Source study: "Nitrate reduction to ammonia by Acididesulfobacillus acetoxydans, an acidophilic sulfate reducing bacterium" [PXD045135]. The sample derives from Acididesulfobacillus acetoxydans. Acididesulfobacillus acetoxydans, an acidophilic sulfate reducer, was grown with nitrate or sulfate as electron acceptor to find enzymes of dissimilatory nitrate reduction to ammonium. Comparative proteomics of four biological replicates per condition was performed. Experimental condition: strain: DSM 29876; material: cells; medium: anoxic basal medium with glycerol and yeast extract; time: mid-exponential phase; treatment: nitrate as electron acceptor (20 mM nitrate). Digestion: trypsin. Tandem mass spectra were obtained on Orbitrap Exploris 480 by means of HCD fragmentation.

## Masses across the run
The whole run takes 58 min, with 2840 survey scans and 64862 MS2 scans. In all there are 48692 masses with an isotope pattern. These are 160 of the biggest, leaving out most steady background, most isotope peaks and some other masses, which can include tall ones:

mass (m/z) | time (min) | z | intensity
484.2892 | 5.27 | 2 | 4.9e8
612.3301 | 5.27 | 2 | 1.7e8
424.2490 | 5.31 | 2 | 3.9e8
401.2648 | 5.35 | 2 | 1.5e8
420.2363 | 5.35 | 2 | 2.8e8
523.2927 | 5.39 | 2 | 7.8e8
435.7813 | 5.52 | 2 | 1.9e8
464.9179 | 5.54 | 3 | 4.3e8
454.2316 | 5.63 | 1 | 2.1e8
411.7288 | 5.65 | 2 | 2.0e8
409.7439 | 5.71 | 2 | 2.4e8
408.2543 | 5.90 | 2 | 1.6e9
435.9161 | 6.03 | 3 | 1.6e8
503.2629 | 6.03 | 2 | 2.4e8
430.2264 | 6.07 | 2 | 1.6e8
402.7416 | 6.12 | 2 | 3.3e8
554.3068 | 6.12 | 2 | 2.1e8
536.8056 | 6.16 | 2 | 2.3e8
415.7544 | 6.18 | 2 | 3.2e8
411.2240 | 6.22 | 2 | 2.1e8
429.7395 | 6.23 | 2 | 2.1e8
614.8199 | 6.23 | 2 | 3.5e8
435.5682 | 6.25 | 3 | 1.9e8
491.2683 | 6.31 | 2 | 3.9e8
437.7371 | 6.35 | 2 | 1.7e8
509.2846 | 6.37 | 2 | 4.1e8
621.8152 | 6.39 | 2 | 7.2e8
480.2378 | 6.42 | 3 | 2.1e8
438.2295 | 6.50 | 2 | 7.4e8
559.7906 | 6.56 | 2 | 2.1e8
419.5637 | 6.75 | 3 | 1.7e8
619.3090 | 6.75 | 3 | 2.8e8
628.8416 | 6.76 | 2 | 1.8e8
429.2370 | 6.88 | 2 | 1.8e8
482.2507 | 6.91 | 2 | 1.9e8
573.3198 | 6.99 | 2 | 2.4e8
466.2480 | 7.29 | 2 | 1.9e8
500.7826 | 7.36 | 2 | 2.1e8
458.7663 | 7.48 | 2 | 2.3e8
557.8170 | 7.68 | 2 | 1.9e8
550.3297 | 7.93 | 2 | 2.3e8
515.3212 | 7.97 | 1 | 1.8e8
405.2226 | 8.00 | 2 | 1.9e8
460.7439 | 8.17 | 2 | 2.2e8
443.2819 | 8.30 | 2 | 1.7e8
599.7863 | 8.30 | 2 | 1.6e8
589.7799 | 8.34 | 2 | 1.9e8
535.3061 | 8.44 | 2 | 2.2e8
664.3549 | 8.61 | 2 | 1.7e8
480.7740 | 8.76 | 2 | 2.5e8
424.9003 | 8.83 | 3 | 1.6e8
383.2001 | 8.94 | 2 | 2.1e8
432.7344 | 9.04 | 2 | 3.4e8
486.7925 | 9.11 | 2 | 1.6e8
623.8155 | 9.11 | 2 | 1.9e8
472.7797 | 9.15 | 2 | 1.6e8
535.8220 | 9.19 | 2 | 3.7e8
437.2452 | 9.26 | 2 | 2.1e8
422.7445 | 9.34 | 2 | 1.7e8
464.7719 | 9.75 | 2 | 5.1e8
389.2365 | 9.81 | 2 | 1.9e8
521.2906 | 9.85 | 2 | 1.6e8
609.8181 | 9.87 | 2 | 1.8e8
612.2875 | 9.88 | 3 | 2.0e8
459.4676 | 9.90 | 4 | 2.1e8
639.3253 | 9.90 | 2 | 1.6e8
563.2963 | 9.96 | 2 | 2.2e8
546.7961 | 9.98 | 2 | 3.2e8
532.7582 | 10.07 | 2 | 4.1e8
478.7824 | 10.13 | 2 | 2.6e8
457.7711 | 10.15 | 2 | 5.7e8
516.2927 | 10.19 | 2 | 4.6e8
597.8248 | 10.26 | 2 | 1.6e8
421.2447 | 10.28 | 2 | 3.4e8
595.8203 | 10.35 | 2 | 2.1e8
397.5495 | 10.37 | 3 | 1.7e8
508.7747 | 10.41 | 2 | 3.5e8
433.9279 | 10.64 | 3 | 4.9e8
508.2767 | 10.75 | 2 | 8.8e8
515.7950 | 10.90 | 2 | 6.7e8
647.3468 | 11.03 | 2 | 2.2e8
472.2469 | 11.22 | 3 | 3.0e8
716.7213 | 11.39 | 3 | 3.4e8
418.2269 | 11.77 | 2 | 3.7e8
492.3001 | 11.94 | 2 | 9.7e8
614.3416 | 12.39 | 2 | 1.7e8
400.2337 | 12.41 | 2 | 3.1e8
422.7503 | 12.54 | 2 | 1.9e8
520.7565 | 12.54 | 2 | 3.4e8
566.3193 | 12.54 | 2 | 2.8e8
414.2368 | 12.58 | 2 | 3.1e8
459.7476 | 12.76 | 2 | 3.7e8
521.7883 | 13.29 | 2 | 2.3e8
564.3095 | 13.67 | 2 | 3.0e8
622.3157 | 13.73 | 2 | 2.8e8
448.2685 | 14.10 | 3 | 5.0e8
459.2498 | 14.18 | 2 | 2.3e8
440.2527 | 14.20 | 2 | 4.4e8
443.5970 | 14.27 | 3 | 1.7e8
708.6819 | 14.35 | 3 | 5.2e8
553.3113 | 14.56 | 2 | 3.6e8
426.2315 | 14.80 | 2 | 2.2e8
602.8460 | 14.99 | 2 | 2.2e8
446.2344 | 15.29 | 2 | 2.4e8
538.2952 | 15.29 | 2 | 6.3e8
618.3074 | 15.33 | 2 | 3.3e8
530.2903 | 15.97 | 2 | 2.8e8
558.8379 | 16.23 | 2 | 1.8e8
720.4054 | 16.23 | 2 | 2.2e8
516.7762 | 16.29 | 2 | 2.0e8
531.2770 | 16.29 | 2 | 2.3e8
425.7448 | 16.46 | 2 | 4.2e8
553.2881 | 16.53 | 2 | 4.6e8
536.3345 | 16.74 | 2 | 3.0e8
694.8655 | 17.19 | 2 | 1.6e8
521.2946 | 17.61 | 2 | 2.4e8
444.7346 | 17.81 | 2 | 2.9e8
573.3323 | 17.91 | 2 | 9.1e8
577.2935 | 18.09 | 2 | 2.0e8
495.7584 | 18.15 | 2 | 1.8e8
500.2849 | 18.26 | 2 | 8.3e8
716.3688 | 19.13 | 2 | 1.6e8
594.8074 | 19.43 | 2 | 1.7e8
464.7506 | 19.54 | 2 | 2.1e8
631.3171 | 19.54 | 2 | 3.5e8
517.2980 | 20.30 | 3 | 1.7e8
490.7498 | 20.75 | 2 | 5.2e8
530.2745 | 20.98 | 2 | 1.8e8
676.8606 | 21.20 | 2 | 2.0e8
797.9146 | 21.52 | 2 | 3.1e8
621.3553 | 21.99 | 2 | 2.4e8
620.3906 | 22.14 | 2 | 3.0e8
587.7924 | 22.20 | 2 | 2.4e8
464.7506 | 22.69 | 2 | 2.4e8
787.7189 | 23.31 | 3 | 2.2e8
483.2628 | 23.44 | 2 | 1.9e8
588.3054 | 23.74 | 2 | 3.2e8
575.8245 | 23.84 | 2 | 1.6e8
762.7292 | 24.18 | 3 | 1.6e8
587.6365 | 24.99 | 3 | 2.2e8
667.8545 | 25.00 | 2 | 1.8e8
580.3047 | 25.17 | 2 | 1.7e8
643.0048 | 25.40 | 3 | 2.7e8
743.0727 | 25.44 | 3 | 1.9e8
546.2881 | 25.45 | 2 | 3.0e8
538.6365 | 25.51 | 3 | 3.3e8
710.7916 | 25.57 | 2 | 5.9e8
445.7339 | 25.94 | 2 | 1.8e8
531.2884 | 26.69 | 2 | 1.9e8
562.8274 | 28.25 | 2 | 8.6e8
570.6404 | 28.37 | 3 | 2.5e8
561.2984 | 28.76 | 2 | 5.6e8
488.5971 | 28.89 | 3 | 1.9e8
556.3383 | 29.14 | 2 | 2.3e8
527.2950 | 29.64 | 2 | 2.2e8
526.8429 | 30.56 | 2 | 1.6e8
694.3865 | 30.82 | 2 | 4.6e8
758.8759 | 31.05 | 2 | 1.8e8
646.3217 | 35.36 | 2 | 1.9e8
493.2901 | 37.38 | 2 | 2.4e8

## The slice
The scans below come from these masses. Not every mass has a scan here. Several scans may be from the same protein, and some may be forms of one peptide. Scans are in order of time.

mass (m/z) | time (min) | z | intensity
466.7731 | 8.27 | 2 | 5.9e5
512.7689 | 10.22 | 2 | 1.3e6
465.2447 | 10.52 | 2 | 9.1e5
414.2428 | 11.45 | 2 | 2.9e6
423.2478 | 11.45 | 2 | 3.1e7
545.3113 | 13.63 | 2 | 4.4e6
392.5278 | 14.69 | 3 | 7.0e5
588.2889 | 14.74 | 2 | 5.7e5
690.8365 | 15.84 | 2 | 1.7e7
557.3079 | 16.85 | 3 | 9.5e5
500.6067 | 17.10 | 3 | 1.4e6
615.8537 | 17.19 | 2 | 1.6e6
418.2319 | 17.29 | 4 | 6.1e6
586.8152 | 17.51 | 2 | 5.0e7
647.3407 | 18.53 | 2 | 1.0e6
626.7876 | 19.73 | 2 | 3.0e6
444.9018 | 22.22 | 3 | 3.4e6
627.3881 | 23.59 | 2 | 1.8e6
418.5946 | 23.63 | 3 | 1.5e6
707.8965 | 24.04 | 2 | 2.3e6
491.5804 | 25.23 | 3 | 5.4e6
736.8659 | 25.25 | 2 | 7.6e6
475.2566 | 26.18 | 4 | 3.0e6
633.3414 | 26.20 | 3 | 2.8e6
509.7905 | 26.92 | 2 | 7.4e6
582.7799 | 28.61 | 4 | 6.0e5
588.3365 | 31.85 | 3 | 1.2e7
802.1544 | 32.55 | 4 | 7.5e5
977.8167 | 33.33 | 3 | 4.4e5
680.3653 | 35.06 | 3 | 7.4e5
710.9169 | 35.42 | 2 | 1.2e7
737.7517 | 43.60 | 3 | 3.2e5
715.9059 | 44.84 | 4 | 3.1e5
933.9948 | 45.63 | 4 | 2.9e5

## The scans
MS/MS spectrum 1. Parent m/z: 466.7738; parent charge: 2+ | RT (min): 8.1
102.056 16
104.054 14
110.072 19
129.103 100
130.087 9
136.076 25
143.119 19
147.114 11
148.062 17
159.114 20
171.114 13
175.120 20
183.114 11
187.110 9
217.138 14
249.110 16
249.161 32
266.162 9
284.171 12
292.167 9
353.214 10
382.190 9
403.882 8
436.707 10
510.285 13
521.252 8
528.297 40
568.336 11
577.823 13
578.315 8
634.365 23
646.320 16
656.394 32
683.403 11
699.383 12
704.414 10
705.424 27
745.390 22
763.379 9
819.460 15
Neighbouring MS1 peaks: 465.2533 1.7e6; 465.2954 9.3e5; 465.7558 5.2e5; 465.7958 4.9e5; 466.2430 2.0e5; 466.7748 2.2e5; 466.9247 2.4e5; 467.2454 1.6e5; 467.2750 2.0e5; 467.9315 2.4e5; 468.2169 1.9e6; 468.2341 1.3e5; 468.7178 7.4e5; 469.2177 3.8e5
Interpretation: LYKPFHK, high, 95%
Source protein: Methyltransferase CmuC (DEACI_2059, A0A8S0VWZ1)
Annotation: 147.114: y1, 284.171: y2, 528.297: y4, 656.394: y5, 819.460: y6, 129.103: y1-H2O, 130.087: y1-NH3, 266.162: y2-H2O, 510.285: y4-H2O, 249.161: a2, 382.190: internal-PFH, 110.072: H immonium, 136.076: Y immonium

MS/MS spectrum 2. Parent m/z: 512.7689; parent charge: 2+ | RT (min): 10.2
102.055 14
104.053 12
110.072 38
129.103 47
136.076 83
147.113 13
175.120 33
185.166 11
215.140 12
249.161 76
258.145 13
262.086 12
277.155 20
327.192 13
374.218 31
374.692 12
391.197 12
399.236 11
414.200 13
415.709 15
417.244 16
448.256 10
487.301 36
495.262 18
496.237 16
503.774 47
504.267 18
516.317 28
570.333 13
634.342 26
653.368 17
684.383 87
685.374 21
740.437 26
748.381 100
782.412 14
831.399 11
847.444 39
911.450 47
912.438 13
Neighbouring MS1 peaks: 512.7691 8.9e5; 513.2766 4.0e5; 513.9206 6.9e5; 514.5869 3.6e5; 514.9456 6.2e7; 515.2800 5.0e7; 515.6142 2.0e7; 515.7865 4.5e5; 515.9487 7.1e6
Interpretation: IYNM(ox)IAQR, very high, 99%
Source protein: Isoleucine--tRNA ligase (ileS, A0A8S0W560)
Annotation: 175.120: y1, 374.218: y3, 487.301: y4, 634.342: y5, 748.381: y6, 374.692: y6^2, 911.450: y7, 277.155: b2, 391.197: b3, 684.383: y6-CH4SO, 847.444: y7-CH4SO, 249.161: a2, 262.086: internal-NM(ox), 104.053: M immonium, 136.076: Y immonium

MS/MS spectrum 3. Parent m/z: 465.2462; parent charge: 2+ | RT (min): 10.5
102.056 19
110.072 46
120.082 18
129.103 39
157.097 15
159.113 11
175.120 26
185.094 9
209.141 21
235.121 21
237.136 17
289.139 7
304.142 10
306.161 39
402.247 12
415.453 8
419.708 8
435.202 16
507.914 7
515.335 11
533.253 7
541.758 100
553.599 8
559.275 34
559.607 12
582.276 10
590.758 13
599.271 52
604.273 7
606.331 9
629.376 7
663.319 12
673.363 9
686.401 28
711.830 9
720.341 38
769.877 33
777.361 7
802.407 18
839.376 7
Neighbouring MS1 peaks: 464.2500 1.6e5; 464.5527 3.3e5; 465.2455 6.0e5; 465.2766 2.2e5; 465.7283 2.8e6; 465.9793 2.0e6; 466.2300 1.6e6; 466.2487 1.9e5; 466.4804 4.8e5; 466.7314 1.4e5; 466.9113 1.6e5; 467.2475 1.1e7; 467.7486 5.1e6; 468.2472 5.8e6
Interpretation: GGEGNLNIR, high, 90%
Source protein: Cadmium, cobalt and zinc/H(+)-K(+) antiporter (DEACI_2388, A0A8S0X5J9)
Annotation: 175.120: y1, 402.247: y3, 515.335: y4, 629.376: y5, 686.401: y6, 102.056: E immonium

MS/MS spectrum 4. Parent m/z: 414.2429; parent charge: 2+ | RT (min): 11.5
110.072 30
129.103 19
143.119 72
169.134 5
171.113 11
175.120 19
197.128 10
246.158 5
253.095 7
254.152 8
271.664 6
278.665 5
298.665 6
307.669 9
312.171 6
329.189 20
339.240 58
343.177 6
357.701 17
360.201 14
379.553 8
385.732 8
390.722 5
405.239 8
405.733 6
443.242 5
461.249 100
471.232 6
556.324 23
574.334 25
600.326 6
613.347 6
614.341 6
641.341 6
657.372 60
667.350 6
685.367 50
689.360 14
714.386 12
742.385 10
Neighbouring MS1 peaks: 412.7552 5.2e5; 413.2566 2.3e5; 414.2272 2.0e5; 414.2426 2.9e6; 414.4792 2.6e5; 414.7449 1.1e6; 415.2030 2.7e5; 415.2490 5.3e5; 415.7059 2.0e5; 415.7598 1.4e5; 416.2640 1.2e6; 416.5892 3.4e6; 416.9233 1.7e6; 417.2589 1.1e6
Interpretation: GIT(-h2o)LTNAR, high, 85%
Source protein: D-isomer specific 2-hydroxyacid dehydrogenase, NAD-binding domain conserved site (DEACI_1960, A0A8S0W476)
Annotation: 175.120: y1, 246.158: y2, 360.201: y3, 461.249: y4, 574.334: y5, 657.372: y6, 329.189: y6^2, 385.732: y7^2, 171.113: b2, 254.152: b3, 343.177: y3-NH3, 443.242: y4-H2O, 556.324: y5-H2O, 278.665: y5-H2O^2, 143.119: a2, 405.239: precursor-H2O^2, 405.733: precursor-NH3^2, 169.134: internal-IT(-h2o)-CO, 197.128: internal-IT(-h2o)

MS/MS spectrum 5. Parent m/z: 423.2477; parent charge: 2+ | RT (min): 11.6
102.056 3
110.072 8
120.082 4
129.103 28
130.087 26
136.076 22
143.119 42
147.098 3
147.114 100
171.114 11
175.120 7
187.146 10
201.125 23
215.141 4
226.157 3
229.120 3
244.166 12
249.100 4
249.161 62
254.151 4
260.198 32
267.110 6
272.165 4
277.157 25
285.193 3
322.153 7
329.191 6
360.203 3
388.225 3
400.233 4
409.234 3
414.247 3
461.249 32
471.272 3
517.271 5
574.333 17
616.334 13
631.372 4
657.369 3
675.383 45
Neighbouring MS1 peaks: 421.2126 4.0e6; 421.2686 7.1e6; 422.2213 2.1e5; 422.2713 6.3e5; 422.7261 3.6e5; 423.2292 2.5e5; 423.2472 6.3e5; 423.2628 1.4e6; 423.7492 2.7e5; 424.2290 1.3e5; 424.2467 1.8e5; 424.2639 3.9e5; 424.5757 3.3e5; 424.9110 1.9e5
Relative to scan 4, this peptide measures about 18.01 Da heavier. Recurring here: that scan's b2, y1, y3, y4 and y5. Shifted by that mass: that scan's b3 to 272.165, y6 to 675.383.
Interpretation: GITLTNAR, very high, 99%
Source protein: D-isomer specific 2-hydroxyacid dehydrogenase, NAD-binding domain conserved site (DEACI_1960, A0A8S0W476)
Annotation: 175.120: y1, 360.203: y3, 461.249: y4, 574.333: y5, 675.383: y6, 171.114: b2, 272.165: b3, 657.369: y6-H2O, 329.191: y6-H2O^2, 254.151: b3-H2O, 143.119: a2, 244.166: a3, 414.247: precursor-H2O^2

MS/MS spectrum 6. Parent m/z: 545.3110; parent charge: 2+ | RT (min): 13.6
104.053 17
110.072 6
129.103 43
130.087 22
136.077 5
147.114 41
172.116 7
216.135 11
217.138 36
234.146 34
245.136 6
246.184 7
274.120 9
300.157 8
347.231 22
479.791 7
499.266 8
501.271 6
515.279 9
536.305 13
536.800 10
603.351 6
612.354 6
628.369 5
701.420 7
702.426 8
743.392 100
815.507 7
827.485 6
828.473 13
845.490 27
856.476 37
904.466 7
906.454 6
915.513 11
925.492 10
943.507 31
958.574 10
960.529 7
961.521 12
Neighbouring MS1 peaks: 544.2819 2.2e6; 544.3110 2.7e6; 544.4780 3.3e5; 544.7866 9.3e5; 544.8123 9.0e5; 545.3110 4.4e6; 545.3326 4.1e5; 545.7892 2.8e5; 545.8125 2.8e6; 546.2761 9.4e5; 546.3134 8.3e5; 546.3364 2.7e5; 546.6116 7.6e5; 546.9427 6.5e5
Interpretation: MINRIDLSK, very high, 99%
Source protein: D-isomer specific 2-hydroxyacid dehydrogenase, NAD-binding domain conserved site (DEACI_1960, A0A8S0W476)
Annotation: 147.114: y1, 234.146: y2, 347.231: y3, 845.490: y7, 958.574: y8, 479.791: y8^2, 245.136: b2, 515.279: b4, 628.369: b5, 743.392: b6, 856.476: b7, 943.507: b8, 129.103: y1-H2O, 130.087: y1-NH3, 216.135: y2-H2O, 827.485: y7-H2O, 925.492: b8-H2O, 217.138: a2, 915.513: a8, 536.305: precursor-H2O^2, 536.800: precursor-NH3^2, 499.266: internal-NRID, 104.053: M immonium

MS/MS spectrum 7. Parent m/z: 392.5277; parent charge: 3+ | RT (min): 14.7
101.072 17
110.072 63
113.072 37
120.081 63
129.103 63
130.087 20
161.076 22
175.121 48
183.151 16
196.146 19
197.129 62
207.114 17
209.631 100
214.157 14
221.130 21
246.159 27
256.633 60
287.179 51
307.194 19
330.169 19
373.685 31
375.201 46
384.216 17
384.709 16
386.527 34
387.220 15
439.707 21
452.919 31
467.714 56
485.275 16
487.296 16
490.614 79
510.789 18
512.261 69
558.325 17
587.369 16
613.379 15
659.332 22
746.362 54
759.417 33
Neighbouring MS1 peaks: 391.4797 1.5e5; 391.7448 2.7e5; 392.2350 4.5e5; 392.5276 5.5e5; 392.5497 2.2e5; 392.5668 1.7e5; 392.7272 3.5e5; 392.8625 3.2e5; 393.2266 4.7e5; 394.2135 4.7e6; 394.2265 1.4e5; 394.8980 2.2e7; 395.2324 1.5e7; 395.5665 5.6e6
Interpretation: QLGMSFHEAR, very high, 99%
Source protein: Homeodomain-like (DEACI_0869, A0A8S0XVC5)
Annotation: 175.121: y1, 246.159: y2, 375.201: y3, 512.261: y4, 256.633: y4^2, 659.332: y5, 330.169: y5^2, 746.362: y6, 373.685: y6^2, 467.714: y8^2, 101.072: a1, 214.157: a2, 386.527: precursor-H2O^3, 110.072: H immonium, 120.081: F immonium

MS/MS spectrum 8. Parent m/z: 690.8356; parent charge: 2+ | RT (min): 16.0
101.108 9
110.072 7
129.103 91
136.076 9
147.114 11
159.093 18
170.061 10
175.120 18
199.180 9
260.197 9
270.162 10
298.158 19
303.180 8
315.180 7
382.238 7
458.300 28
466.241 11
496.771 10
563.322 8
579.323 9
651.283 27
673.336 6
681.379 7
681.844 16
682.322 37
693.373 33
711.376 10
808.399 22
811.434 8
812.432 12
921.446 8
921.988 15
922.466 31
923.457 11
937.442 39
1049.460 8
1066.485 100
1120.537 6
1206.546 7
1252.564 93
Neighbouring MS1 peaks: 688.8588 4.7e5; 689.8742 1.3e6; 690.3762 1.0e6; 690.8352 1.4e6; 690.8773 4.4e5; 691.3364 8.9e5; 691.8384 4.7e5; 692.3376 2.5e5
Interpretation: KWEEDNLYQR, very high, 99%
Source protein: Isoleucine--tRNA ligase (ileS, A0A8S0W560)
Annotation: 175.120: y1, 303.180: y2, 466.241: y3, 579.323: y4, 693.373: y5, 808.399: y6, 937.442: y7, 1066.485: y8, 1252.564: y9, 315.180: b2, 1206.546: b9, 1049.460: y8-NH3, 298.158: b2-NH3, 101.108: a1, 682.322: precursor-NH3^2, 136.076: Y immonium, 159.093: W immonium

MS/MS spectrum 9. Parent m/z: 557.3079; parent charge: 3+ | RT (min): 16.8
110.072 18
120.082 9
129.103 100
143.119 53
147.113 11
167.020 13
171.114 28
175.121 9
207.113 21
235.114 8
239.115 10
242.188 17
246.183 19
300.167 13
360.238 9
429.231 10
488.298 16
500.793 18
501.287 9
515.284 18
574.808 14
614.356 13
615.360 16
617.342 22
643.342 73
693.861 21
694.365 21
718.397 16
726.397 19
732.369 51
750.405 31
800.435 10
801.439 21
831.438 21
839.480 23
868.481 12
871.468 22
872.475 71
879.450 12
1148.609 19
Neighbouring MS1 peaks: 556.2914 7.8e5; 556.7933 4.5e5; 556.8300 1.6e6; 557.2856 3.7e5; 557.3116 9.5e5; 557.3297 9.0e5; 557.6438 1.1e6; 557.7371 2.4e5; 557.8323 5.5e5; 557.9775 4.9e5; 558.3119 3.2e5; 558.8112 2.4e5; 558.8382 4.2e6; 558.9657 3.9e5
Interpretation: AVLTHGFLVDEQGRK, very high, 99%
Source protein: Isoleucine--tRNA ligase (ileS, A0A8S0W560)
Annotation: 147.113: y1, 360.238: y3, 488.298: y4, 617.342: y5, 732.369: y6, 831.438: y7, 1148.609: y10, 574.808: y10^2, 643.342: y11^2, 693.861: y12^2, 750.405: y13^2, 171.114: b2, 726.397: b7, 839.480: b8, 129.103: y1-H2O, 300.167: y5-H2O^2, 143.119: a2, 239.115: internal-TH, 110.072: H immonium, 120.082: F immonium, 694.365: y12^2+i
Probably mixed in: LKAWVGPDVK (2+, m/z 556.83): 242.188: b2, 246.183: y2, 515.284: y5, 614.356: y6, 800.435: y7, 871.468: y8

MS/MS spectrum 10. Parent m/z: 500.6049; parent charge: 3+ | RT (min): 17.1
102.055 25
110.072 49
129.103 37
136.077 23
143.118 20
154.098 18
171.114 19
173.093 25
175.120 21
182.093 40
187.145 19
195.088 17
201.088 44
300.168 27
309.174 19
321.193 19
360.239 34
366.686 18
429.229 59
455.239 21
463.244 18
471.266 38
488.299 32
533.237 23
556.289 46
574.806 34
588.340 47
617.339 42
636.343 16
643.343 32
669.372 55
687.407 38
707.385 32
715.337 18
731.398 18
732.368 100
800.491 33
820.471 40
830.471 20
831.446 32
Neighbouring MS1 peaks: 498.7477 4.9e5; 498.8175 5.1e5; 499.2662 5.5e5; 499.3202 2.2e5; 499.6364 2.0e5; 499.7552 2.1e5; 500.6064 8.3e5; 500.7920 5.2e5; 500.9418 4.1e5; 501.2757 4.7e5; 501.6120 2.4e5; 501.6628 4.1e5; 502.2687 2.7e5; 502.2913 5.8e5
Compared with scan 9, this peptide measures about 170.11 Da lighter. Shared peaks include that scan's y3, y4, y5, y6, y7, y10^2 and y11^2. Shifted by that mass: scan 9's b7 to 556.289 (b5 here), b8 to 669.372 (b6 here).
Interpretation: LTHGFLVDEQGRK, very high, 99%
Source protein: Isoleucine--tRNA ligase (ileS, A0A8S0W560)
Annotation: 360.239: y3, 488.299: y4, 617.339: y5, 309.174: y5^2, 732.368: y6, 366.686: y6^2, 831.446: y7, 574.806: y10^2, 643.343: y11^2, 429.229: y11^3, 556.289: b5, 669.372: b6, 129.103: y1-H2O, 471.266: y4-NH3, 300.168: y5-H2O^2, 715.337: y6-NH3, 187.145: a2, 195.088: internal-HG, 455.239: internal-HGFL, 102.055: E immonium, 110.072: H immonium

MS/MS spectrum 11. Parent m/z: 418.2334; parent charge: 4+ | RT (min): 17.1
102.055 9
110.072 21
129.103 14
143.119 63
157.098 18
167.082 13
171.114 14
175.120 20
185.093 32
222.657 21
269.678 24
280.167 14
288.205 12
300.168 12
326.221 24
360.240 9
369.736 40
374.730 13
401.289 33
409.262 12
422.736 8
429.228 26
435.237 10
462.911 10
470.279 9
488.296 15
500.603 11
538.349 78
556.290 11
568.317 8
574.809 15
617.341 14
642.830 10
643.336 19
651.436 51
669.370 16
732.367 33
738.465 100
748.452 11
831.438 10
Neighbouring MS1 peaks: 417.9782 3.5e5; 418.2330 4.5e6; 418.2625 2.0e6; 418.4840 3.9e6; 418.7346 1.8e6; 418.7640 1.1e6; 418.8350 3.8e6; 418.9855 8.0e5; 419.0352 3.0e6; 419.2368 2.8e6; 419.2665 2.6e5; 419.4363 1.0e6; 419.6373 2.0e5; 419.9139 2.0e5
Same neutral mass as scan 9, at another charge and at about the same time. Shared peaks include scan 9's b2, y3, y4, y5, y6, y7, y10^2 and y11^2.
Interpretation: AVLTHGFLVDEQGRK, very high, 99%
Source protein: Isoleucine--tRNA ligase (ileS, A0A8S0W560)
Annotation: 360.240: y3, 488.296: y4, 617.341: y5, 732.367: y6, 831.438: y7, 574.809: y10^2, 643.336: y11^2, 429.228: y11^3, 462.911: y12^3, 500.603: y13^3, 171.114: b2, 129.103: y1-H2O, 300.168: y5-H2O^2, 143.119: a2, 102.055: E immonium, 110.072: H immonium

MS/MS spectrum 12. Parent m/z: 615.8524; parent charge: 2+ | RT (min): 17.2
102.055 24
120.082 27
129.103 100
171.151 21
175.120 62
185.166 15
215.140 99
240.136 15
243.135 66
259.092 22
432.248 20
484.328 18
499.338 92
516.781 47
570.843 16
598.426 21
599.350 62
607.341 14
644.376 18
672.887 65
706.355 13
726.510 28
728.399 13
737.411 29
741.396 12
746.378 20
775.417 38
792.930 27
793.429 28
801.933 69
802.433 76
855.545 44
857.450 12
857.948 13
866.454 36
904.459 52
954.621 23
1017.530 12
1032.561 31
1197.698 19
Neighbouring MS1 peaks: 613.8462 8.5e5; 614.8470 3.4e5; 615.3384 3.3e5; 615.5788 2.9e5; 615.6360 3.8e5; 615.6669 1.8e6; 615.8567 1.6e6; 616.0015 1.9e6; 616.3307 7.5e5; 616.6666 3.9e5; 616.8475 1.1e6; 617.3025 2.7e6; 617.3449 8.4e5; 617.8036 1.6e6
Interpretation: VVKEMGADILR, very high, 99%
Source protein: Isoleucine--tRNA ligase (ileS, A0A8S0W560)
Annotation: 175.120: y1, 644.376: y6, 775.417: y7, 904.459: y8, 1032.561: y9, 516.781: y9^2, 171.151: a2, 607.341: precursor-NH3^2, 102.055: E immonium
Probably mixed in: LEEEFGGEVEKVPVKR (3+, m/z 615.67): 243.135: b2, 499.338: y4, 855.545: y7, 954.621: y8, 1197.698: y11

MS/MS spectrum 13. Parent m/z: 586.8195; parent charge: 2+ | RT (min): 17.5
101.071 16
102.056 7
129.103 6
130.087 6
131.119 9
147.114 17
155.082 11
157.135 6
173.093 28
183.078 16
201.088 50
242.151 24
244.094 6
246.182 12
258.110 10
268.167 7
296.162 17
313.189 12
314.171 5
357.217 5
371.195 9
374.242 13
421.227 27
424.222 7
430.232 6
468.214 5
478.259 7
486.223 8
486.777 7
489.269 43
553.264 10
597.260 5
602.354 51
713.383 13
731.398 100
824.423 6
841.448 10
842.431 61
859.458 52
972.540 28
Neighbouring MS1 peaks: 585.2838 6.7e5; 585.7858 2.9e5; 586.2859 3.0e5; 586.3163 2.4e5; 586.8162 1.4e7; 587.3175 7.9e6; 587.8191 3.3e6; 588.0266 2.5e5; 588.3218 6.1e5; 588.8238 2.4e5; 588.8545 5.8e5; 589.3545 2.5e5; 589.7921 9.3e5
Interpretation: EALQEIDQVK, high, 90%
Source protein: Isoleucine--tRNA ligase (ileS, A0A8S0W560)
Annotation: 147.114: y1, 246.182: y2, 374.242: y3, 489.269: y4, 602.354: y5, 731.398: y6, 859.458: y7, 430.232: y7^2, 972.540: y8, 486.777: y8^2, 201.088: b2, 314.171: b3, 129.103: y1-H2O, 130.087: y1-NH3, 357.217: y3-NH3, 713.383: y6-H2O, 841.448: y7-H2O, 842.431: y7-NH3, 421.227: y7-H2O^2, 478.259: y8-NH3^2, 183.078: b2-H2O, 296.162: b3-H2O, 424.222: b4-H2O, 553.264: b5-H2O, 102.056: a1, 173.093: a2, 242.151: internal-LQ, 244.094: internal-DQ, 258.110: internal-QE, 313.189: internal-ALQ, 371.195: internal-LQE, 486.223: internal-QEID, 101.071: Q immonium

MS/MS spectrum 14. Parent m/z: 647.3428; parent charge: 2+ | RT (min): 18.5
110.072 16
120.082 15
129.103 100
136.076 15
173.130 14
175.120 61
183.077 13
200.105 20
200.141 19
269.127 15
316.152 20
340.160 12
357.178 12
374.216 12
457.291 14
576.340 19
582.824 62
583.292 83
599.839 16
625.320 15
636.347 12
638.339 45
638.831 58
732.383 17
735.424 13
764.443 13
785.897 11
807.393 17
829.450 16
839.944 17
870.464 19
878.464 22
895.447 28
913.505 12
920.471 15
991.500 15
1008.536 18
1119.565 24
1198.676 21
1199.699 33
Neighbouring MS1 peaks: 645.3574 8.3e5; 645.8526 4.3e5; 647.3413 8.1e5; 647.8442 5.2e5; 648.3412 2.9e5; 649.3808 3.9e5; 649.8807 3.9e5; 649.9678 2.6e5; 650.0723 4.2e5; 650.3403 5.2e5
Interpretation: ERIYNMIAQR, very high, 99%
Source protein: Isoleucine--tRNA ligase (ileS, A0A8S0W560)
Annotation: 175.120: y1, 374.216: y3, 732.383: y6, 895.447: y7, 1008.536: y8, 582.824: y9^2, 807.393: b6, 920.471: b7, 991.500: b8, 1119.565: b9, 269.127: b2-NH3, 638.339: precursor-H2O^2, 638.831: precursor-NH3^2, 200.105: internal-AQ, 136.076: Y immonium

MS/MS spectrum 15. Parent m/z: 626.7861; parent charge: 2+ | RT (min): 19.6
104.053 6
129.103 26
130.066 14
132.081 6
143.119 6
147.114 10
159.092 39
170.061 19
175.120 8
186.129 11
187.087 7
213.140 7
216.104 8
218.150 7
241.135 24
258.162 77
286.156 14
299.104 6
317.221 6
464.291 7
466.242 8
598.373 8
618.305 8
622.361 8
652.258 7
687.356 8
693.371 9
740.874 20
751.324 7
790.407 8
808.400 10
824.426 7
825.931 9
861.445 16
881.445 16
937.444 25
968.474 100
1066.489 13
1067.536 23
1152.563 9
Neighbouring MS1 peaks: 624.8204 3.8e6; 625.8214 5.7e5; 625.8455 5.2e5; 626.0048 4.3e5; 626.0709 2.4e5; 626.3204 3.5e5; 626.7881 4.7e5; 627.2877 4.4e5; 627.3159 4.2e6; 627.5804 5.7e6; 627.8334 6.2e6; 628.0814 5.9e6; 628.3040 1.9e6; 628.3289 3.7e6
Against scan 8, the neutral mass is about 128.10 Da lighter. Recurring here: scan 8's y1, y3, y5, y6, y7 and y8.
Interpretation: WEEDNLYQR, very high, 99%
Source protein: Isoleucine--tRNA ligase (ileS, A0A8S0W560)
Annotation: 175.120: y1, 466.242: y3, 693.371: y5, 808.400: y6, 937.444: y7, 1066.489: y8, 286.156: y2-NH3, 159.092: W immonium
Probably mixed in: WVSGSDSAFVAK (2+, m/z 627.32): 147.114: y1, 218.150: y2, 317.221: y3, 464.291: y4, 622.361: y6, 881.445: y9, 968.474: y10, 1067.536: y11

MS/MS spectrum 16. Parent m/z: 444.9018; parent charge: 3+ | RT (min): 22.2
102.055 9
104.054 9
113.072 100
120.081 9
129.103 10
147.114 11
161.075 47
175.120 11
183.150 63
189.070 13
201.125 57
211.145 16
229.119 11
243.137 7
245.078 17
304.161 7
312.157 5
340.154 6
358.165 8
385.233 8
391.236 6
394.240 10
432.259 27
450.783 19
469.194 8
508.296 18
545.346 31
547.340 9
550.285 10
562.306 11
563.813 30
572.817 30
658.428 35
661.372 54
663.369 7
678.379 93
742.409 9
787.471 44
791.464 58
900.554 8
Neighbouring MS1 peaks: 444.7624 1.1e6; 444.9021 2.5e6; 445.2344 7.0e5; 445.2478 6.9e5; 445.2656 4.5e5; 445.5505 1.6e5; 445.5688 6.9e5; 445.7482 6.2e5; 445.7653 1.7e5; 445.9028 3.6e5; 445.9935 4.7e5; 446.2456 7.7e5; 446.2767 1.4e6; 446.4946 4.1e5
Interpretation: GMEDIELIKER, very high, 99%
Source protein: Uroporphyrinogen decarboxylase (DEACI_1611, A0A8S0W2S8)
Annotation: 175.120: y1, 304.161: y2, 432.259: y3, 545.346: y4, 658.428: y5, 787.471: y6, 394.240: y6^2, 900.554: y7, 450.783: y7^2, 508.296: y8^2, 572.817: y9^2, 189.070: b2, 385.233: y6-H2O^2, 563.813: y9-H2O^2, 161.075: a2, 340.154: internal-EDI-H2O, 358.165: internal-EDI, 102.055: E immonium, 104.054: M immonium

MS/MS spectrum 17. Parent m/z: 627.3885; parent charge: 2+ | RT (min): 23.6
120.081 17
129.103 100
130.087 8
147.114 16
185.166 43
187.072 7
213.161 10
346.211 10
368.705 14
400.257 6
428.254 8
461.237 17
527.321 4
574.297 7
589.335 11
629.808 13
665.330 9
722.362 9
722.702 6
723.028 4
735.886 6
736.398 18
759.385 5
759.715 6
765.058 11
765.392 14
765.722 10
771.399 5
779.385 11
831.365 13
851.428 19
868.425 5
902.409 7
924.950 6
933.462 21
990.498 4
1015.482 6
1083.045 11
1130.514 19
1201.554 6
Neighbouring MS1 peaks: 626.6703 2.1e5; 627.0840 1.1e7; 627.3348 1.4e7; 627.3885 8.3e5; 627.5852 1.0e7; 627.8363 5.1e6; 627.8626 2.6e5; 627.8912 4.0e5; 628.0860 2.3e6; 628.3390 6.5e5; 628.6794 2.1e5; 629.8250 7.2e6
Interpretation: LWQKELPVLK, low, 60%
Source protein: Isoleucine--tRNA ligase (ileS, A0A8S0W560), if the peptide is right
Annotation: 147.114: y1, 129.103: y1-H2O, 130.087: y1-NH3
Probably mixed in: IVKGEIPAREDFDALDFKDAQK (4+, m/z 627.08): 213.161: b2, 346.211: y3, 461.237: y4, 527.321: b5, 736.398: y6, 851.428: y7

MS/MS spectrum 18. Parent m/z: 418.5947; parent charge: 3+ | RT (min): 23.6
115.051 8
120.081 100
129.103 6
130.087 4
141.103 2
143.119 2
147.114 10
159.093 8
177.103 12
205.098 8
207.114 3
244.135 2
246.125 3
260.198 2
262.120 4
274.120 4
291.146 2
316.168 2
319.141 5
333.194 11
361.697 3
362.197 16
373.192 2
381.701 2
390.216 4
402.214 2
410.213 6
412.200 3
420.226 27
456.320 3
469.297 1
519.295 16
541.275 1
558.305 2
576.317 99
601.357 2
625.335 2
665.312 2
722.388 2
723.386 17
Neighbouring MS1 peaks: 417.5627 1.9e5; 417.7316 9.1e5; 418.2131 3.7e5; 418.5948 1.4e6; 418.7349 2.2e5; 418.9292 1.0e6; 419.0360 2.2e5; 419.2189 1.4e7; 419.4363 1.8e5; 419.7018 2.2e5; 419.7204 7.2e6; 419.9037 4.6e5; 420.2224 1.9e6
Interpretation: LWQKELPVLK, high, 90%
Source protein: Isoleucine--tRNA ligase (ileS, A0A8S0W560)
Annotation: 147.114: y1, 260.198: y2, 456.320: y4, 129.103: y1-H2O, 130.087: y1-NH3, 469.297: y8-NH3^2, 410.213: b3-H2O, 159.093: W immonium
Probably mixed in: GGFGVSWK (2+, m/z 419.22): 115.051: b2, 262.120: b3, 319.141: b4, 333.194: y2, 420.226: y3, 519.295: y4, 576.317: y5, 723.386: y6

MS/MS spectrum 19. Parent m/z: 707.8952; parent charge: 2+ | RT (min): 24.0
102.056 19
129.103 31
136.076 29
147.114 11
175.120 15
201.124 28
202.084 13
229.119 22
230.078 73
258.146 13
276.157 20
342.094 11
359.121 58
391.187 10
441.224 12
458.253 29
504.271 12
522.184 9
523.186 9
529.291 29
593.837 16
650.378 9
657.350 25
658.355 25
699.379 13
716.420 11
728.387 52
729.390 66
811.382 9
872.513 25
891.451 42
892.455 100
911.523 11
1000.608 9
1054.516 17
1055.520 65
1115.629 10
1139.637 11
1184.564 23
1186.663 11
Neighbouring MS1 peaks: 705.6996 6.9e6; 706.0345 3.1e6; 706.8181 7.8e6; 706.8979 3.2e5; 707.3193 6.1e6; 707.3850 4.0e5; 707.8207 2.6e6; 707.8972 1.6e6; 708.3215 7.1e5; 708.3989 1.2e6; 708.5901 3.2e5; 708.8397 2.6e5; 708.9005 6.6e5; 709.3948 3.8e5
Interpretation: DLADKGVLVLDEK, very high, 99%
Source protein: Isoleucine--tRNA ligase (ileS, A0A8S0W560)
Annotation: 147.114: y1, 276.157: y2, 391.187: y3, 504.271: y4, 716.420: y6, 872.513: y8, 1000.608: y9, 1115.629: y10, 1186.663: y11, 593.837: y11^2, 650.378: y12^2, 229.119: b2, 699.379: b7, 911.523: b9, 1139.637: b11, 129.103: y1-H2O, 258.146: y2-H2O, 201.124: a2, 102.056: E immonium
Probably mixed in: NDEYYAQAPWR (2+, m/z 706.82): 175.120: y1, 230.078: b2, 359.121: b3, 458.253: y3, 522.184: b4, 529.291: y4, 657.350: y5, 728.387: y6, 891.451: y7, 1054.516: y8

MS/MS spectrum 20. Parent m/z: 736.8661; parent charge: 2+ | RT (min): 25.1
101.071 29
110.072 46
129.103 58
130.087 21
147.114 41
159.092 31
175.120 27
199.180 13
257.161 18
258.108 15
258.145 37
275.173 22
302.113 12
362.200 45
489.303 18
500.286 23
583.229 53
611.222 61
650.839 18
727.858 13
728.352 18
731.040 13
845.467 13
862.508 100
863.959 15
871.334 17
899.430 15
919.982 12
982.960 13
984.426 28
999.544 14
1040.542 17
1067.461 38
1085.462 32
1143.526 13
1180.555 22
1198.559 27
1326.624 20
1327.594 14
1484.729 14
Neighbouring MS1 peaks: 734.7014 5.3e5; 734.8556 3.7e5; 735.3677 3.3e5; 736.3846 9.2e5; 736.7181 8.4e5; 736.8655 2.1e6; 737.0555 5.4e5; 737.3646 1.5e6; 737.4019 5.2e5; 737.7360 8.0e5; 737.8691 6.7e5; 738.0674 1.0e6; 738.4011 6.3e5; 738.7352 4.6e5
Interpretation: GDWDHPYLTLQK, very high, 99%
Source protein: Isoleucine--tRNA ligase (ileS, A0A8S0W560)
Annotation: 147.114: y1, 275.173: y2, 489.303: y4, 862.508: y7, 500.286: y8^2, 650.839: y10^2, 611.222: b5, 871.334: b7, 984.426: b8, 1085.462: b9, 1198.559: b10, 1326.624: b11, 129.103: y1-H2O, 130.087: y1-NH3, 257.161: y2-H2O, 258.145: y2-NH3, 845.467: y7-NH3, 1067.461: b9-H2O, 1180.555: b10-H2O, 583.229: a5, 727.858: precursor-H2O^2, 728.352: precursor-NH3^2, 302.113: internal-DW, 101.071: Q immonium, 110.072: H immonium, 159.092: W immonium

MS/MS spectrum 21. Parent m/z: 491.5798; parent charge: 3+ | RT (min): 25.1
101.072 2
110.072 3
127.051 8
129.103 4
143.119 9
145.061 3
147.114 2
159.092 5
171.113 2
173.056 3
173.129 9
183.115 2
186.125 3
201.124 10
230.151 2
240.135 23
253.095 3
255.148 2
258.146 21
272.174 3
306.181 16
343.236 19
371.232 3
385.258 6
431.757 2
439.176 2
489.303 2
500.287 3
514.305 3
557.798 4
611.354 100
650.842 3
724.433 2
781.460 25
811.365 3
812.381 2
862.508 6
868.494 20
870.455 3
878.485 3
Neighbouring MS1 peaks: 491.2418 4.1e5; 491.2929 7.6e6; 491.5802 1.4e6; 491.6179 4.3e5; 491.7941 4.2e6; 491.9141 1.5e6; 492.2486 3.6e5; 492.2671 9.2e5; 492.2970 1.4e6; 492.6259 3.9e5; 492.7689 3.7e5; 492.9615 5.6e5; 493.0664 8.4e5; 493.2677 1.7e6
Same neutral mass as scan 20, in a different charge state and at about the same time. The peaks in common include that scan's y1, y4, y7, y8^2 and y10^2.
Interpretation: GDWDHPYLTLQK, very high, 99%
Source protein: Isoleucine--tRNA ligase (ileS, A0A8S0W560)
Annotation: 147.114: y1, 489.303: y4, 862.508: y7, 431.757: y7^2, 500.287: y8^2, 557.798: y9^2, 650.842: y10^2, 173.056: b2, 129.103: y1-H2O, 258.146: y2-NH3, 371.232: y3-NH3, 145.061: a2, 101.072: Q immonium, 110.072: H immonium, 159.092: W immonium
Probably mixed in: LSGLPELPR (2+, m/z 491.29): 201.124: b2, 272.174: y2, 385.258: y3, 611.354: y5, 724.433: y6, 781.460: y7, 868.494: y8

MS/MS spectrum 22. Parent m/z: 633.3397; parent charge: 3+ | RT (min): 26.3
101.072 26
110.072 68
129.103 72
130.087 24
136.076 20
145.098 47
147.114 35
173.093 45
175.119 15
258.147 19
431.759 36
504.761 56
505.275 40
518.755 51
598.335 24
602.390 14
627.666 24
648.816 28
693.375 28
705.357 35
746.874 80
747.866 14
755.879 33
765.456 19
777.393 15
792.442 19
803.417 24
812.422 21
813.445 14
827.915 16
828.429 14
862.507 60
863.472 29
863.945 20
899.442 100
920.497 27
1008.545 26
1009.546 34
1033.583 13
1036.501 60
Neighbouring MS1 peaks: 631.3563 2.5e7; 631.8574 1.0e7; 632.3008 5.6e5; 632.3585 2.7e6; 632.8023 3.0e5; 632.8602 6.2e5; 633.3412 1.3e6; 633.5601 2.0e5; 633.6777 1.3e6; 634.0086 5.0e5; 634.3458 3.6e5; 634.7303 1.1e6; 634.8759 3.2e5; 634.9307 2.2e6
Compared with scan 20, this peptide measures about 425.28 Da heavier. Recurring here: scan 20's y1 and y7. Shifted by that mass: scan 20's b5 to 1036.501 (b9 here).
Interpretation: LGVRGDWDHPYLTLQK, very high, 99%
Source protein: Isoleucine--tRNA ligase (ileS, A0A8S0W560)
Annotation: 147.114: y1, 602.390: y5, 765.456: y6, 862.507: y7, 431.759: y7^2, 598.335: b6, 899.442: b8, 1036.501: b9, 518.755: b9^2, 648.816: b11^2, 705.357: b12^2, 755.879: b13^2, 812.422: b14^2, 129.103: y1-H2O, 130.087: y1-NH3, 258.147: y2-NH3, 746.874: b13-H2O^2, 803.417: b14-H2O^2, 627.666: precursor-NH3^3, 101.072: Q immonium, 110.072: H immonium, 136.076: Y immonium
Probably mixed in: TAATDGYNAIQVGFGEKR (3+, m/z 633.32): 173.093: b2, 175.119: y1, 693.375: y6, 792.442: y7, 920.497: y8, 1033.583: y9

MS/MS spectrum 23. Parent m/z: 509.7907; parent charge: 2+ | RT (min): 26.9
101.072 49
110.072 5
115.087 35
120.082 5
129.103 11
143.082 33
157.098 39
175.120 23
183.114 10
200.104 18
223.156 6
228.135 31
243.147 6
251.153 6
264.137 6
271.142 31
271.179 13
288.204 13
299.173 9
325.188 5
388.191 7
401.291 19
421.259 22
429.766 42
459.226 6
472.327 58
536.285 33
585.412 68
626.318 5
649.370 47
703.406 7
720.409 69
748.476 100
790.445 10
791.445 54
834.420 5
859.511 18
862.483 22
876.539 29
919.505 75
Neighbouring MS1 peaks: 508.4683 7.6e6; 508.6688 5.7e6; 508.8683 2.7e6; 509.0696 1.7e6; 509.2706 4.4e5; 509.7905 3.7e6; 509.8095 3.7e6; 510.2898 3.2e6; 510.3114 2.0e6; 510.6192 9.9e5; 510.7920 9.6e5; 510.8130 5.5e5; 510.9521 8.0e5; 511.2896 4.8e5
Interpretation: VGAAALDVFR, very high, 99%
Source protein: D-isomer specific 2-hydroxyacid dehydrogenase, NAD-binding domain conserved site (DEACI_1960, A0A8S0W476)
Annotation: 175.120: y1, 421.259: y3, 536.285: y4, 649.370: y5, 325.188: y5^2, 720.409: y6, 791.445: y7, 862.483: y8, 919.505: y9, 157.098: b2, 228.135: b3, 299.173: b4, 129.103: a2, 271.179: a4, 200.104: internal-GAA, 120.082: F immonium
Probably mixed in: AAQYLALIR (2+, m/z 509.81): 143.082: b2, 271.142: b3, 288.204: y2, 401.291: y3, 472.327: y4, 585.412: y5, 748.476: y6, 876.539: y7

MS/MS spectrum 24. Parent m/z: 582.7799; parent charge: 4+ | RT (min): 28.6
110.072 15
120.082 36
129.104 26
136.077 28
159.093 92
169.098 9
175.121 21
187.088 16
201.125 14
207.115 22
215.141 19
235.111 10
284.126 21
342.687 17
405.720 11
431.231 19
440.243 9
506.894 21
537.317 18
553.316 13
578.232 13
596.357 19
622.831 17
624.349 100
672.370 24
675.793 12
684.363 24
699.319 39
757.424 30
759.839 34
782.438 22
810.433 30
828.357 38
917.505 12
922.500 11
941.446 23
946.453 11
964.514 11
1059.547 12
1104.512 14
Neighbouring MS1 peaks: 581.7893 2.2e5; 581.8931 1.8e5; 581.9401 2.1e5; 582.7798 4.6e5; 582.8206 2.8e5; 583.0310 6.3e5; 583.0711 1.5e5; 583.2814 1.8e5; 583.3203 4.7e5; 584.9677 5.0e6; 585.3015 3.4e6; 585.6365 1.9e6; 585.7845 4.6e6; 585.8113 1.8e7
Interpretation: ERPGLAWPADMYLEGSDQHR, very high, 99%
Source protein: Isoleucine--tRNA ligase (ileS, A0A8S0W560)
Annotation: 175.121: y1, 440.243: y3, 699.319: y6, 828.357: y7, 941.446: y8, 1104.512: y9, 675.793: y11^2, 759.839: y13^2, 506.894: y13^3, 553.316: b5, 624.349: b6, 810.433: b7, 405.720: b7^2, 596.357: a6, 782.438: a7, 169.098: internal-PA, 284.126: internal-PAD, 578.232: internal-PADMY, 110.072: H immonium, 136.077: Y immonium, 159.093: W immonium

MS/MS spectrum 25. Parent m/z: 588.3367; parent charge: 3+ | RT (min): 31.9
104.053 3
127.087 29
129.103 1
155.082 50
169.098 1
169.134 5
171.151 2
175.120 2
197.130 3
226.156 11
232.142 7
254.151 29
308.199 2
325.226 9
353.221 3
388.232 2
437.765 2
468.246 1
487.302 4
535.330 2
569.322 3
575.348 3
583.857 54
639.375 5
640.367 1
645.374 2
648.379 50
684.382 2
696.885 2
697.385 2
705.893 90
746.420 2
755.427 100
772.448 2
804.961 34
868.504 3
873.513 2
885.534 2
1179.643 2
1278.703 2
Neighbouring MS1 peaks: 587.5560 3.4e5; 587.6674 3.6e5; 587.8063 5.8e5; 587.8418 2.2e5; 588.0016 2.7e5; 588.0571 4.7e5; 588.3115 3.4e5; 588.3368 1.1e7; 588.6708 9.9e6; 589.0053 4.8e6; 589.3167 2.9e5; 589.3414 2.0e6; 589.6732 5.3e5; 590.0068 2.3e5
Interpretation: GPVVDEPALLAALREGR, very high, 99%
Source protein: D-isomer specific 2-hydroxyacid dehydrogenase, NAD-binding domain conserved site (DEACI_1960, A0A8S0W476)
Annotation: 175.120: y1, 232.142: y2, 772.448: y7, 885.534: y8, 535.330: y10^2, 583.857: y11^2, 648.379: y12^2, 705.893: y13^2, 755.427: y14^2, 804.961: y15^2, 155.082: b2, 254.151: b3, 353.221: b4, 468.246: b5, 684.382: y6-NH3, 868.504: y8-NH3, 575.348: y11-NH3^2, 639.375: y12-H2O^2, 696.885: y13-H2O^2, 697.385: y13-NH3^2, 746.420: y14-H2O^2, 127.087: a2, 226.156: a3, 325.226: a4, 169.098: internal-PA, 169.134: internal-PV-CO, 197.130: internal-PV

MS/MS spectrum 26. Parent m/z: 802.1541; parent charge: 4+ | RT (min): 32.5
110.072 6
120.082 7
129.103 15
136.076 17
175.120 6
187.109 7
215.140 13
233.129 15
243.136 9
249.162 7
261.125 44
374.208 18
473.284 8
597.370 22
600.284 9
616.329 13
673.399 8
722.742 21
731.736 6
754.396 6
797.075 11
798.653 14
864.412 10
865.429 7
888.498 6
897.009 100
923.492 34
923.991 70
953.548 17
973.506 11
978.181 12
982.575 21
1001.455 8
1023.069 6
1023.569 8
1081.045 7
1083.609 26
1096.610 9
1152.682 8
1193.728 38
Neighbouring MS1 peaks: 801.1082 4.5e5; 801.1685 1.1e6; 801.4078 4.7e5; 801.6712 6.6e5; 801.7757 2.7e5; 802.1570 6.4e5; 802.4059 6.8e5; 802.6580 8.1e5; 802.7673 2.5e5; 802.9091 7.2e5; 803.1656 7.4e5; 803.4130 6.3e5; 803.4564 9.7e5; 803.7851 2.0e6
Interpretation: YKTMAGYDAPYVPGWDTHGLPIEQQVIR, low, 60%
Source protein: Isoleucine--tRNA ligase (ileS, A0A8S0W560), if the peptide is right
Annotation: 175.120: y1, 982.575: y8, 1152.682: y10, 923.492: y16^2, 1001.455: b9, 110.072: H immonium, 136.076: Y immonium, 923.991: y16^2+i

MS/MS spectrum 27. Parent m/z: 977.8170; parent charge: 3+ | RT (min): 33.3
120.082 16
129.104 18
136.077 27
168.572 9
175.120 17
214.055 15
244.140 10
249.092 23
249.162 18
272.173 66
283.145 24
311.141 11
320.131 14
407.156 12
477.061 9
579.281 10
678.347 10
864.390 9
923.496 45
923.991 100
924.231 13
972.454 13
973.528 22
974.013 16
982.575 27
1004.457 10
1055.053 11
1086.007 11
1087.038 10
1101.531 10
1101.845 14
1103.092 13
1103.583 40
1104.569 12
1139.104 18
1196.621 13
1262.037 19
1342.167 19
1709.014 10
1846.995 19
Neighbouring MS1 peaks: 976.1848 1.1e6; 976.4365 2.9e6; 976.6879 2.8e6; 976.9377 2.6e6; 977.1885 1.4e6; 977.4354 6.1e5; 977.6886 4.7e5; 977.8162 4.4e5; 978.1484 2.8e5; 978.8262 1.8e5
Interpretation: unidentified

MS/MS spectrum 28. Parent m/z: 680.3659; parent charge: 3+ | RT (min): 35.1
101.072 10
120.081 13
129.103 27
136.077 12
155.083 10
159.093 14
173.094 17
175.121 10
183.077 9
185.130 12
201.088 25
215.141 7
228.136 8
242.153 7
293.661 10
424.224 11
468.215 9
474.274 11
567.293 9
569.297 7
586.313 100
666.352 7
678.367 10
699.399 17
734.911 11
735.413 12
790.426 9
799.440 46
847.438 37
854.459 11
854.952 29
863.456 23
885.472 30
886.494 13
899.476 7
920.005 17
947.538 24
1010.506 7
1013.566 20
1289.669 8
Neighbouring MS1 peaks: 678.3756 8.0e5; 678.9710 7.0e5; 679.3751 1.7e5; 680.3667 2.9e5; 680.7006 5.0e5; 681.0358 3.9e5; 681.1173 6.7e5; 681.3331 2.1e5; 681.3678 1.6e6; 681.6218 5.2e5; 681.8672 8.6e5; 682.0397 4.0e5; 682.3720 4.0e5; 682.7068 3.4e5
Relative to scan 13, this peptide measures about 866.45 Da heavier. Shared peaks include scan 13's b2. Shifted by that mass, divided by the ion's charge: scan 13's y1 to 1013.566 (y8 here), y7^2 to 863.456 (y14^2 here), y8^2 to 920.005 (y15^2 here).
Interpretation: EALQEIDQVKWIPAWGR, very high, 99%
Source protein: Isoleucine--tRNA ligase (ileS, A0A8S0W560)
Annotation: 175.121: y1, 586.313: y5, 293.661: y5^2, 699.399: y6, 885.472: y7, 1013.566: y8, 678.367: y11^2, 734.911: y12^2, 799.440: y13^2, 863.456: y14^2, 920.005: y15^2, 201.088: b2, 790.426: y13-H2O^2, 854.459: y14-H2O^2, 854.952: y14-NH3^2, 183.077: b2-H2O, 424.224: b4-H2O, 666.352: b6-H2O, 569.297: b10-NH3^2, 173.094: a2, 185.130: internal-AL, 228.136: internal-QV, 242.153: internal-LQ, 101.072: Q immonium, 159.093: W immonium, 735.413: y12^2+i

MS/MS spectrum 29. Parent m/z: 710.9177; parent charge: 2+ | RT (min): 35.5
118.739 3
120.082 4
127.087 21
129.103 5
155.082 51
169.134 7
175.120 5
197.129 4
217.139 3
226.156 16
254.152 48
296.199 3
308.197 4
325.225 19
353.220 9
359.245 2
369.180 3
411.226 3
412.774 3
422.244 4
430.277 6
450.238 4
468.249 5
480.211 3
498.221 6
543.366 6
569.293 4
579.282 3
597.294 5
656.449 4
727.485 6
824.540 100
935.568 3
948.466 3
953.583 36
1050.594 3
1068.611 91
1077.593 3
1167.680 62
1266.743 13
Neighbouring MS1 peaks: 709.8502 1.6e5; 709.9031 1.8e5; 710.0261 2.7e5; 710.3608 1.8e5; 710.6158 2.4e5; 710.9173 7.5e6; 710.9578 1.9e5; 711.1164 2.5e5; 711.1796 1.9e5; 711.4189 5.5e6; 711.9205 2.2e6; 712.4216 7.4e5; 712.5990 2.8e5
Relative to scan 25, this peptide measures about 342.17 Da lighter. Recurring here: scan 25's b2, b3, b4, b5 and y1. Shifted by that mass, divided by the ion's charge: scan 25's y7 to 430.277 (y4 here), y8 to 543.366 (y5 here), y11^2 to 412.774 (y8^2 here).
Interpretation: GPVVDEPALLAALR, very high, 99%
Source protein: D-isomer specific 2-hydroxyacid dehydrogenase, NAD-binding domain conserved site (DEACI_1960, A0A8S0W476)
Annotation: 175.120: y1, 359.245: y3, 430.277: y4, 543.366: y5, 656.449: y6, 727.485: y7, 824.540: y8, 412.774: y8^2, 953.583: y9, 1068.611: y10, 1167.680: y11, 1266.743: y12, 155.082: b2, 254.152: b3, 353.220: b4, 468.249: b5, 597.294: b6, 935.568: y9-H2O, 1050.594: y10-H2O, 450.238: b5-H2O, 579.282: b6-H2O, 127.087: a2, 226.156: a3, 325.225: a4, 569.293: a6, 169.134: internal-PV-CO, 197.129: internal-PV, 296.199: internal-PVV, 411.226: internal-PVVD

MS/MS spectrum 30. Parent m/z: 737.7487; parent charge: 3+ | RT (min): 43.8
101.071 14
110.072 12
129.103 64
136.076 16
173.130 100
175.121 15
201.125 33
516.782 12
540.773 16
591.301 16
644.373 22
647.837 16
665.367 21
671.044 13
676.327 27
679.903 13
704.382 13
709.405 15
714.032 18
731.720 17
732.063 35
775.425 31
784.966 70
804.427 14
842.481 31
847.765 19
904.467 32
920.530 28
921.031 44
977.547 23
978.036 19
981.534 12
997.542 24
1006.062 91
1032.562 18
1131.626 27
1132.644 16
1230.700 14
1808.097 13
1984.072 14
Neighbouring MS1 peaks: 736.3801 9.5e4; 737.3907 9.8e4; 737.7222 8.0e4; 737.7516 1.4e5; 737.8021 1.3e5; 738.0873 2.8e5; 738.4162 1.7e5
Against scan 12, this peptide measures about 980.53 Da heavier. Recurring here: scan 12's y1, y6, y7, y8, y9 and y9^2.
Interpretation: SLGNGVDPLKVVKEMGADILR, very high, 99%
Source protein: Isoleucine--tRNA ligase (ileS, A0A8S0W560)
Annotation: 175.121: y1, 644.373: y6, 775.425: y7, 904.467: y8, 1032.562: y9, 516.782: y9^2, 1131.626: y10, 1230.700: y11, 679.903: y12^2, 784.966: y14^2, 842.481: y15^2, 920.530: y17^2, 977.547: y18^2, 1006.062: y19^2, 671.044: y19^3, 201.125: b2, 981.534: b10, 997.542: y19-NH3^2, 804.427: b16-NH3^2, 173.130: a2, 732.063: precursor-NH3^3, 921.031: y17^2+i

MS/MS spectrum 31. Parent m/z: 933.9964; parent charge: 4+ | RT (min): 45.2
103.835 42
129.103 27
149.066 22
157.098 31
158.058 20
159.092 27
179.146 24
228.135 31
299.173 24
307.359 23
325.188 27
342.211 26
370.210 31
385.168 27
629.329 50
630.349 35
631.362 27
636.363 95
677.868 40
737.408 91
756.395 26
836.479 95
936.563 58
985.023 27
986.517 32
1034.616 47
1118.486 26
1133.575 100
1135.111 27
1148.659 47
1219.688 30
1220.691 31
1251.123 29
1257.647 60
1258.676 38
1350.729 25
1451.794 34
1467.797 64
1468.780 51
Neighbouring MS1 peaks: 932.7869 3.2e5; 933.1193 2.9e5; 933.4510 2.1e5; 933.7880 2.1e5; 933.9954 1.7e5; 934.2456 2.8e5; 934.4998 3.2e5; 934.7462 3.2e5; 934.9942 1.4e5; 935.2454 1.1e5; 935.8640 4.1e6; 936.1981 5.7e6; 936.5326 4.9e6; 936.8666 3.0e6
Against scan 23, this peptide measures about 2714.39 Da heavier. Recurring here: that scan's b2, b3 and b4.
Interpretation: VGAAALDVFRQEPLPAESPFWTMANVVVTPHIGGR, high, 90%
Source protein: D-isomer specific 2-hydroxyacid dehydrogenase, NAD-binding domain conserved site (DEACI_1960, A0A8S0W476)
Annotation: 636.363: y6, 737.408: y7, 836.479: y8, 1034.616: y10, 1148.659: y11, 1219.688: y12, 1350.729: y13, 1451.794: y14, 985.023: y18^2, 1133.575: y21^2, 157.098: b2, 228.135: b3, 299.173: b4, 370.210: b5, 1257.647: b12, 629.329: b12^2, 677.868: b13^2, 1467.797: b14, 129.103: a2, 159.092: W immonium, 1220.691: y12+i

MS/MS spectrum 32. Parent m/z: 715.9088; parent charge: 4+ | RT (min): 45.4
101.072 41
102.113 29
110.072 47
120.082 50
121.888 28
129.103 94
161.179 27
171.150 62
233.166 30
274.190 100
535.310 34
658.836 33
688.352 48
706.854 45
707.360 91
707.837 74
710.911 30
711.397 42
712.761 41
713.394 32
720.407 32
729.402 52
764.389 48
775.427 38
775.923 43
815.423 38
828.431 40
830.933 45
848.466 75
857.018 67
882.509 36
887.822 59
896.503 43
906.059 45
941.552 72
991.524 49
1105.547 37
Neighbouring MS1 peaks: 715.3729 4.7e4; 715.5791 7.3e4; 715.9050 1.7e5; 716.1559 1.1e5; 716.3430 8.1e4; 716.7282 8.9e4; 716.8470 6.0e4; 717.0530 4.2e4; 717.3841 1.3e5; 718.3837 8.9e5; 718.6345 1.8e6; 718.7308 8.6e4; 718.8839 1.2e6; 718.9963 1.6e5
Interpretation: no confident match

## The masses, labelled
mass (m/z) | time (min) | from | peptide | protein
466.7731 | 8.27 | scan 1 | LYKPFHK | Methyltransferase CmuC (A0A8S0VWZ1)
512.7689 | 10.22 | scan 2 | IYNM(ox)IAQR | ileS
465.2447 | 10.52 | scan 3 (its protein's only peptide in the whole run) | GGEGNLNIR | Cadmium, cobalt and zinc/H(+)-K(+) antiporter (A0A8S0X5J9) (rests on one peptide)
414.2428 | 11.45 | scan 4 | GIT(-h2o)LTNAR | D-isomer specific 2-hydroxyacid dehydrogenase, NAD-binding domain conserved site (A0A8S0W476)
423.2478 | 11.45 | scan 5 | GITLTNAR | D-isomer specific 2-hydroxyacid dehydrogenase, NAD-binding domain conserved site (A0A8S0W476)
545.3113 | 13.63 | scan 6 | MINRIDLSK | D-isomer specific 2-hydroxyacid dehydrogenase, NAD-binding domain conserved site (A0A8S0W476)
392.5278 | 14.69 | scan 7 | QLGMSFHEAR | Homeodomain-like (A0A8S0XVC5)
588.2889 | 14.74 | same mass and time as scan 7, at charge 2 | QLGMSFHEAR | Homeodomain-like (A0A8S0XVC5)
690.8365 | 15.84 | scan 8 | KWEEDNLYQR | ileS
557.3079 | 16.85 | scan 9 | AVLTHGFLVDEQGRK | ileS
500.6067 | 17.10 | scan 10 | LTHGFLVDEQGRK | ileS
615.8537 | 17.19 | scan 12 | VVKEMGADILR | ileS
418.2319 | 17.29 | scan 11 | AVLTHGFLVDEQGRK | ileS
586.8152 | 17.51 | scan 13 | EALQEIDQVK | ileS
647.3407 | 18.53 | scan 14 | ERIYNMIAQR | ileS
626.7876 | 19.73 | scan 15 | WEEDNLYQR | ileS
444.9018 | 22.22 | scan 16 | GMEDIELIKER | Uroporphyrinogen decarboxylase (A0A8S0W2S8)
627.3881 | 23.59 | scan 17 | LWQKELPVLK (uncertain) | ileS, if the peptide is right
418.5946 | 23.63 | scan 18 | LWQKELPVLK | ileS
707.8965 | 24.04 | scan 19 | DLADKGVLVLDEK | ileS
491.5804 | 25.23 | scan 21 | GDWDHPYLTLQK | ileS
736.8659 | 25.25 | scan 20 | GDWDHPYLTLQK | ileS
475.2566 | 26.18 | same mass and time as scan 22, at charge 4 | LGVRGDWDHPYLTLQK | ileS
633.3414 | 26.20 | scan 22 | LGVRGDWDHPYLTLQK | ileS
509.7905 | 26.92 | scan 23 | VGAAALDVFR | D-isomer specific 2-hydroxyacid dehydrogenase, NAD-binding domain conserved site (A0A8S0W476)
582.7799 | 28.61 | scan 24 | ERPGLAWPADMYLEGSDQHR | ileS
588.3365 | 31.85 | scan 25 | GPVVDEPALLAALREGR | D-isomer specific 2-hydroxyacid dehydrogenase, NAD-binding domain conserved site (A0A8S0W476)
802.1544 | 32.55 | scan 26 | YKTMAGYDAPYVPGWDTHGLPIEQQVIR (uncertain) | ileS, if the peptide is right
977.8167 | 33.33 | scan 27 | unknown | -
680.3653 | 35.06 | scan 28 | EALQEIDQVKWIPAWGR | ileS
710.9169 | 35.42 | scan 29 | GPVVDEPALLAALR | D-isomer specific 2-hydroxyacid dehydrogenase, NAD-binding domain conserved site (A0A8S0W476)
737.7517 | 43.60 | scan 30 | SLGNGVDPLKVVKEMGADILR | ileS
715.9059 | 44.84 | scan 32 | unknown | -
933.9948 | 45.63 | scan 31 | VGAAALDVFRQEPLPAESPFWTMANVVVTPHIGGR | D-isomer specific 2-hydroxyacid dehydrogenase, NAD-binding domain conserved site (A0A8S0W476)

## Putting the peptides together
- Scans 2, 8, 9, 10, 11, 12, 13, 14, 15, 18, 19, 20, 21, 22, 24, 28 and 30: 15 peptides of Isoleucine--tRNA ligase (ileS, A0A8S0W560). These scans cover residues 30-39, 143-158, 276-285, 376-388, 421-447, 540-559, 580-594 and 598-618 of its 924 residues. Scans 17 and 26 may belong here too.
- Scans 4, 5, 6, 23, 25, 29 and 31: 6 peptides of D-isomer specific 2-hydroxyacid dehydrogenase, NAD-binding domain conserved site (DEACI_1960, A0A8S0W476). These scans cover residues 82-89, 226-277 and 302-310 of its 312 residues.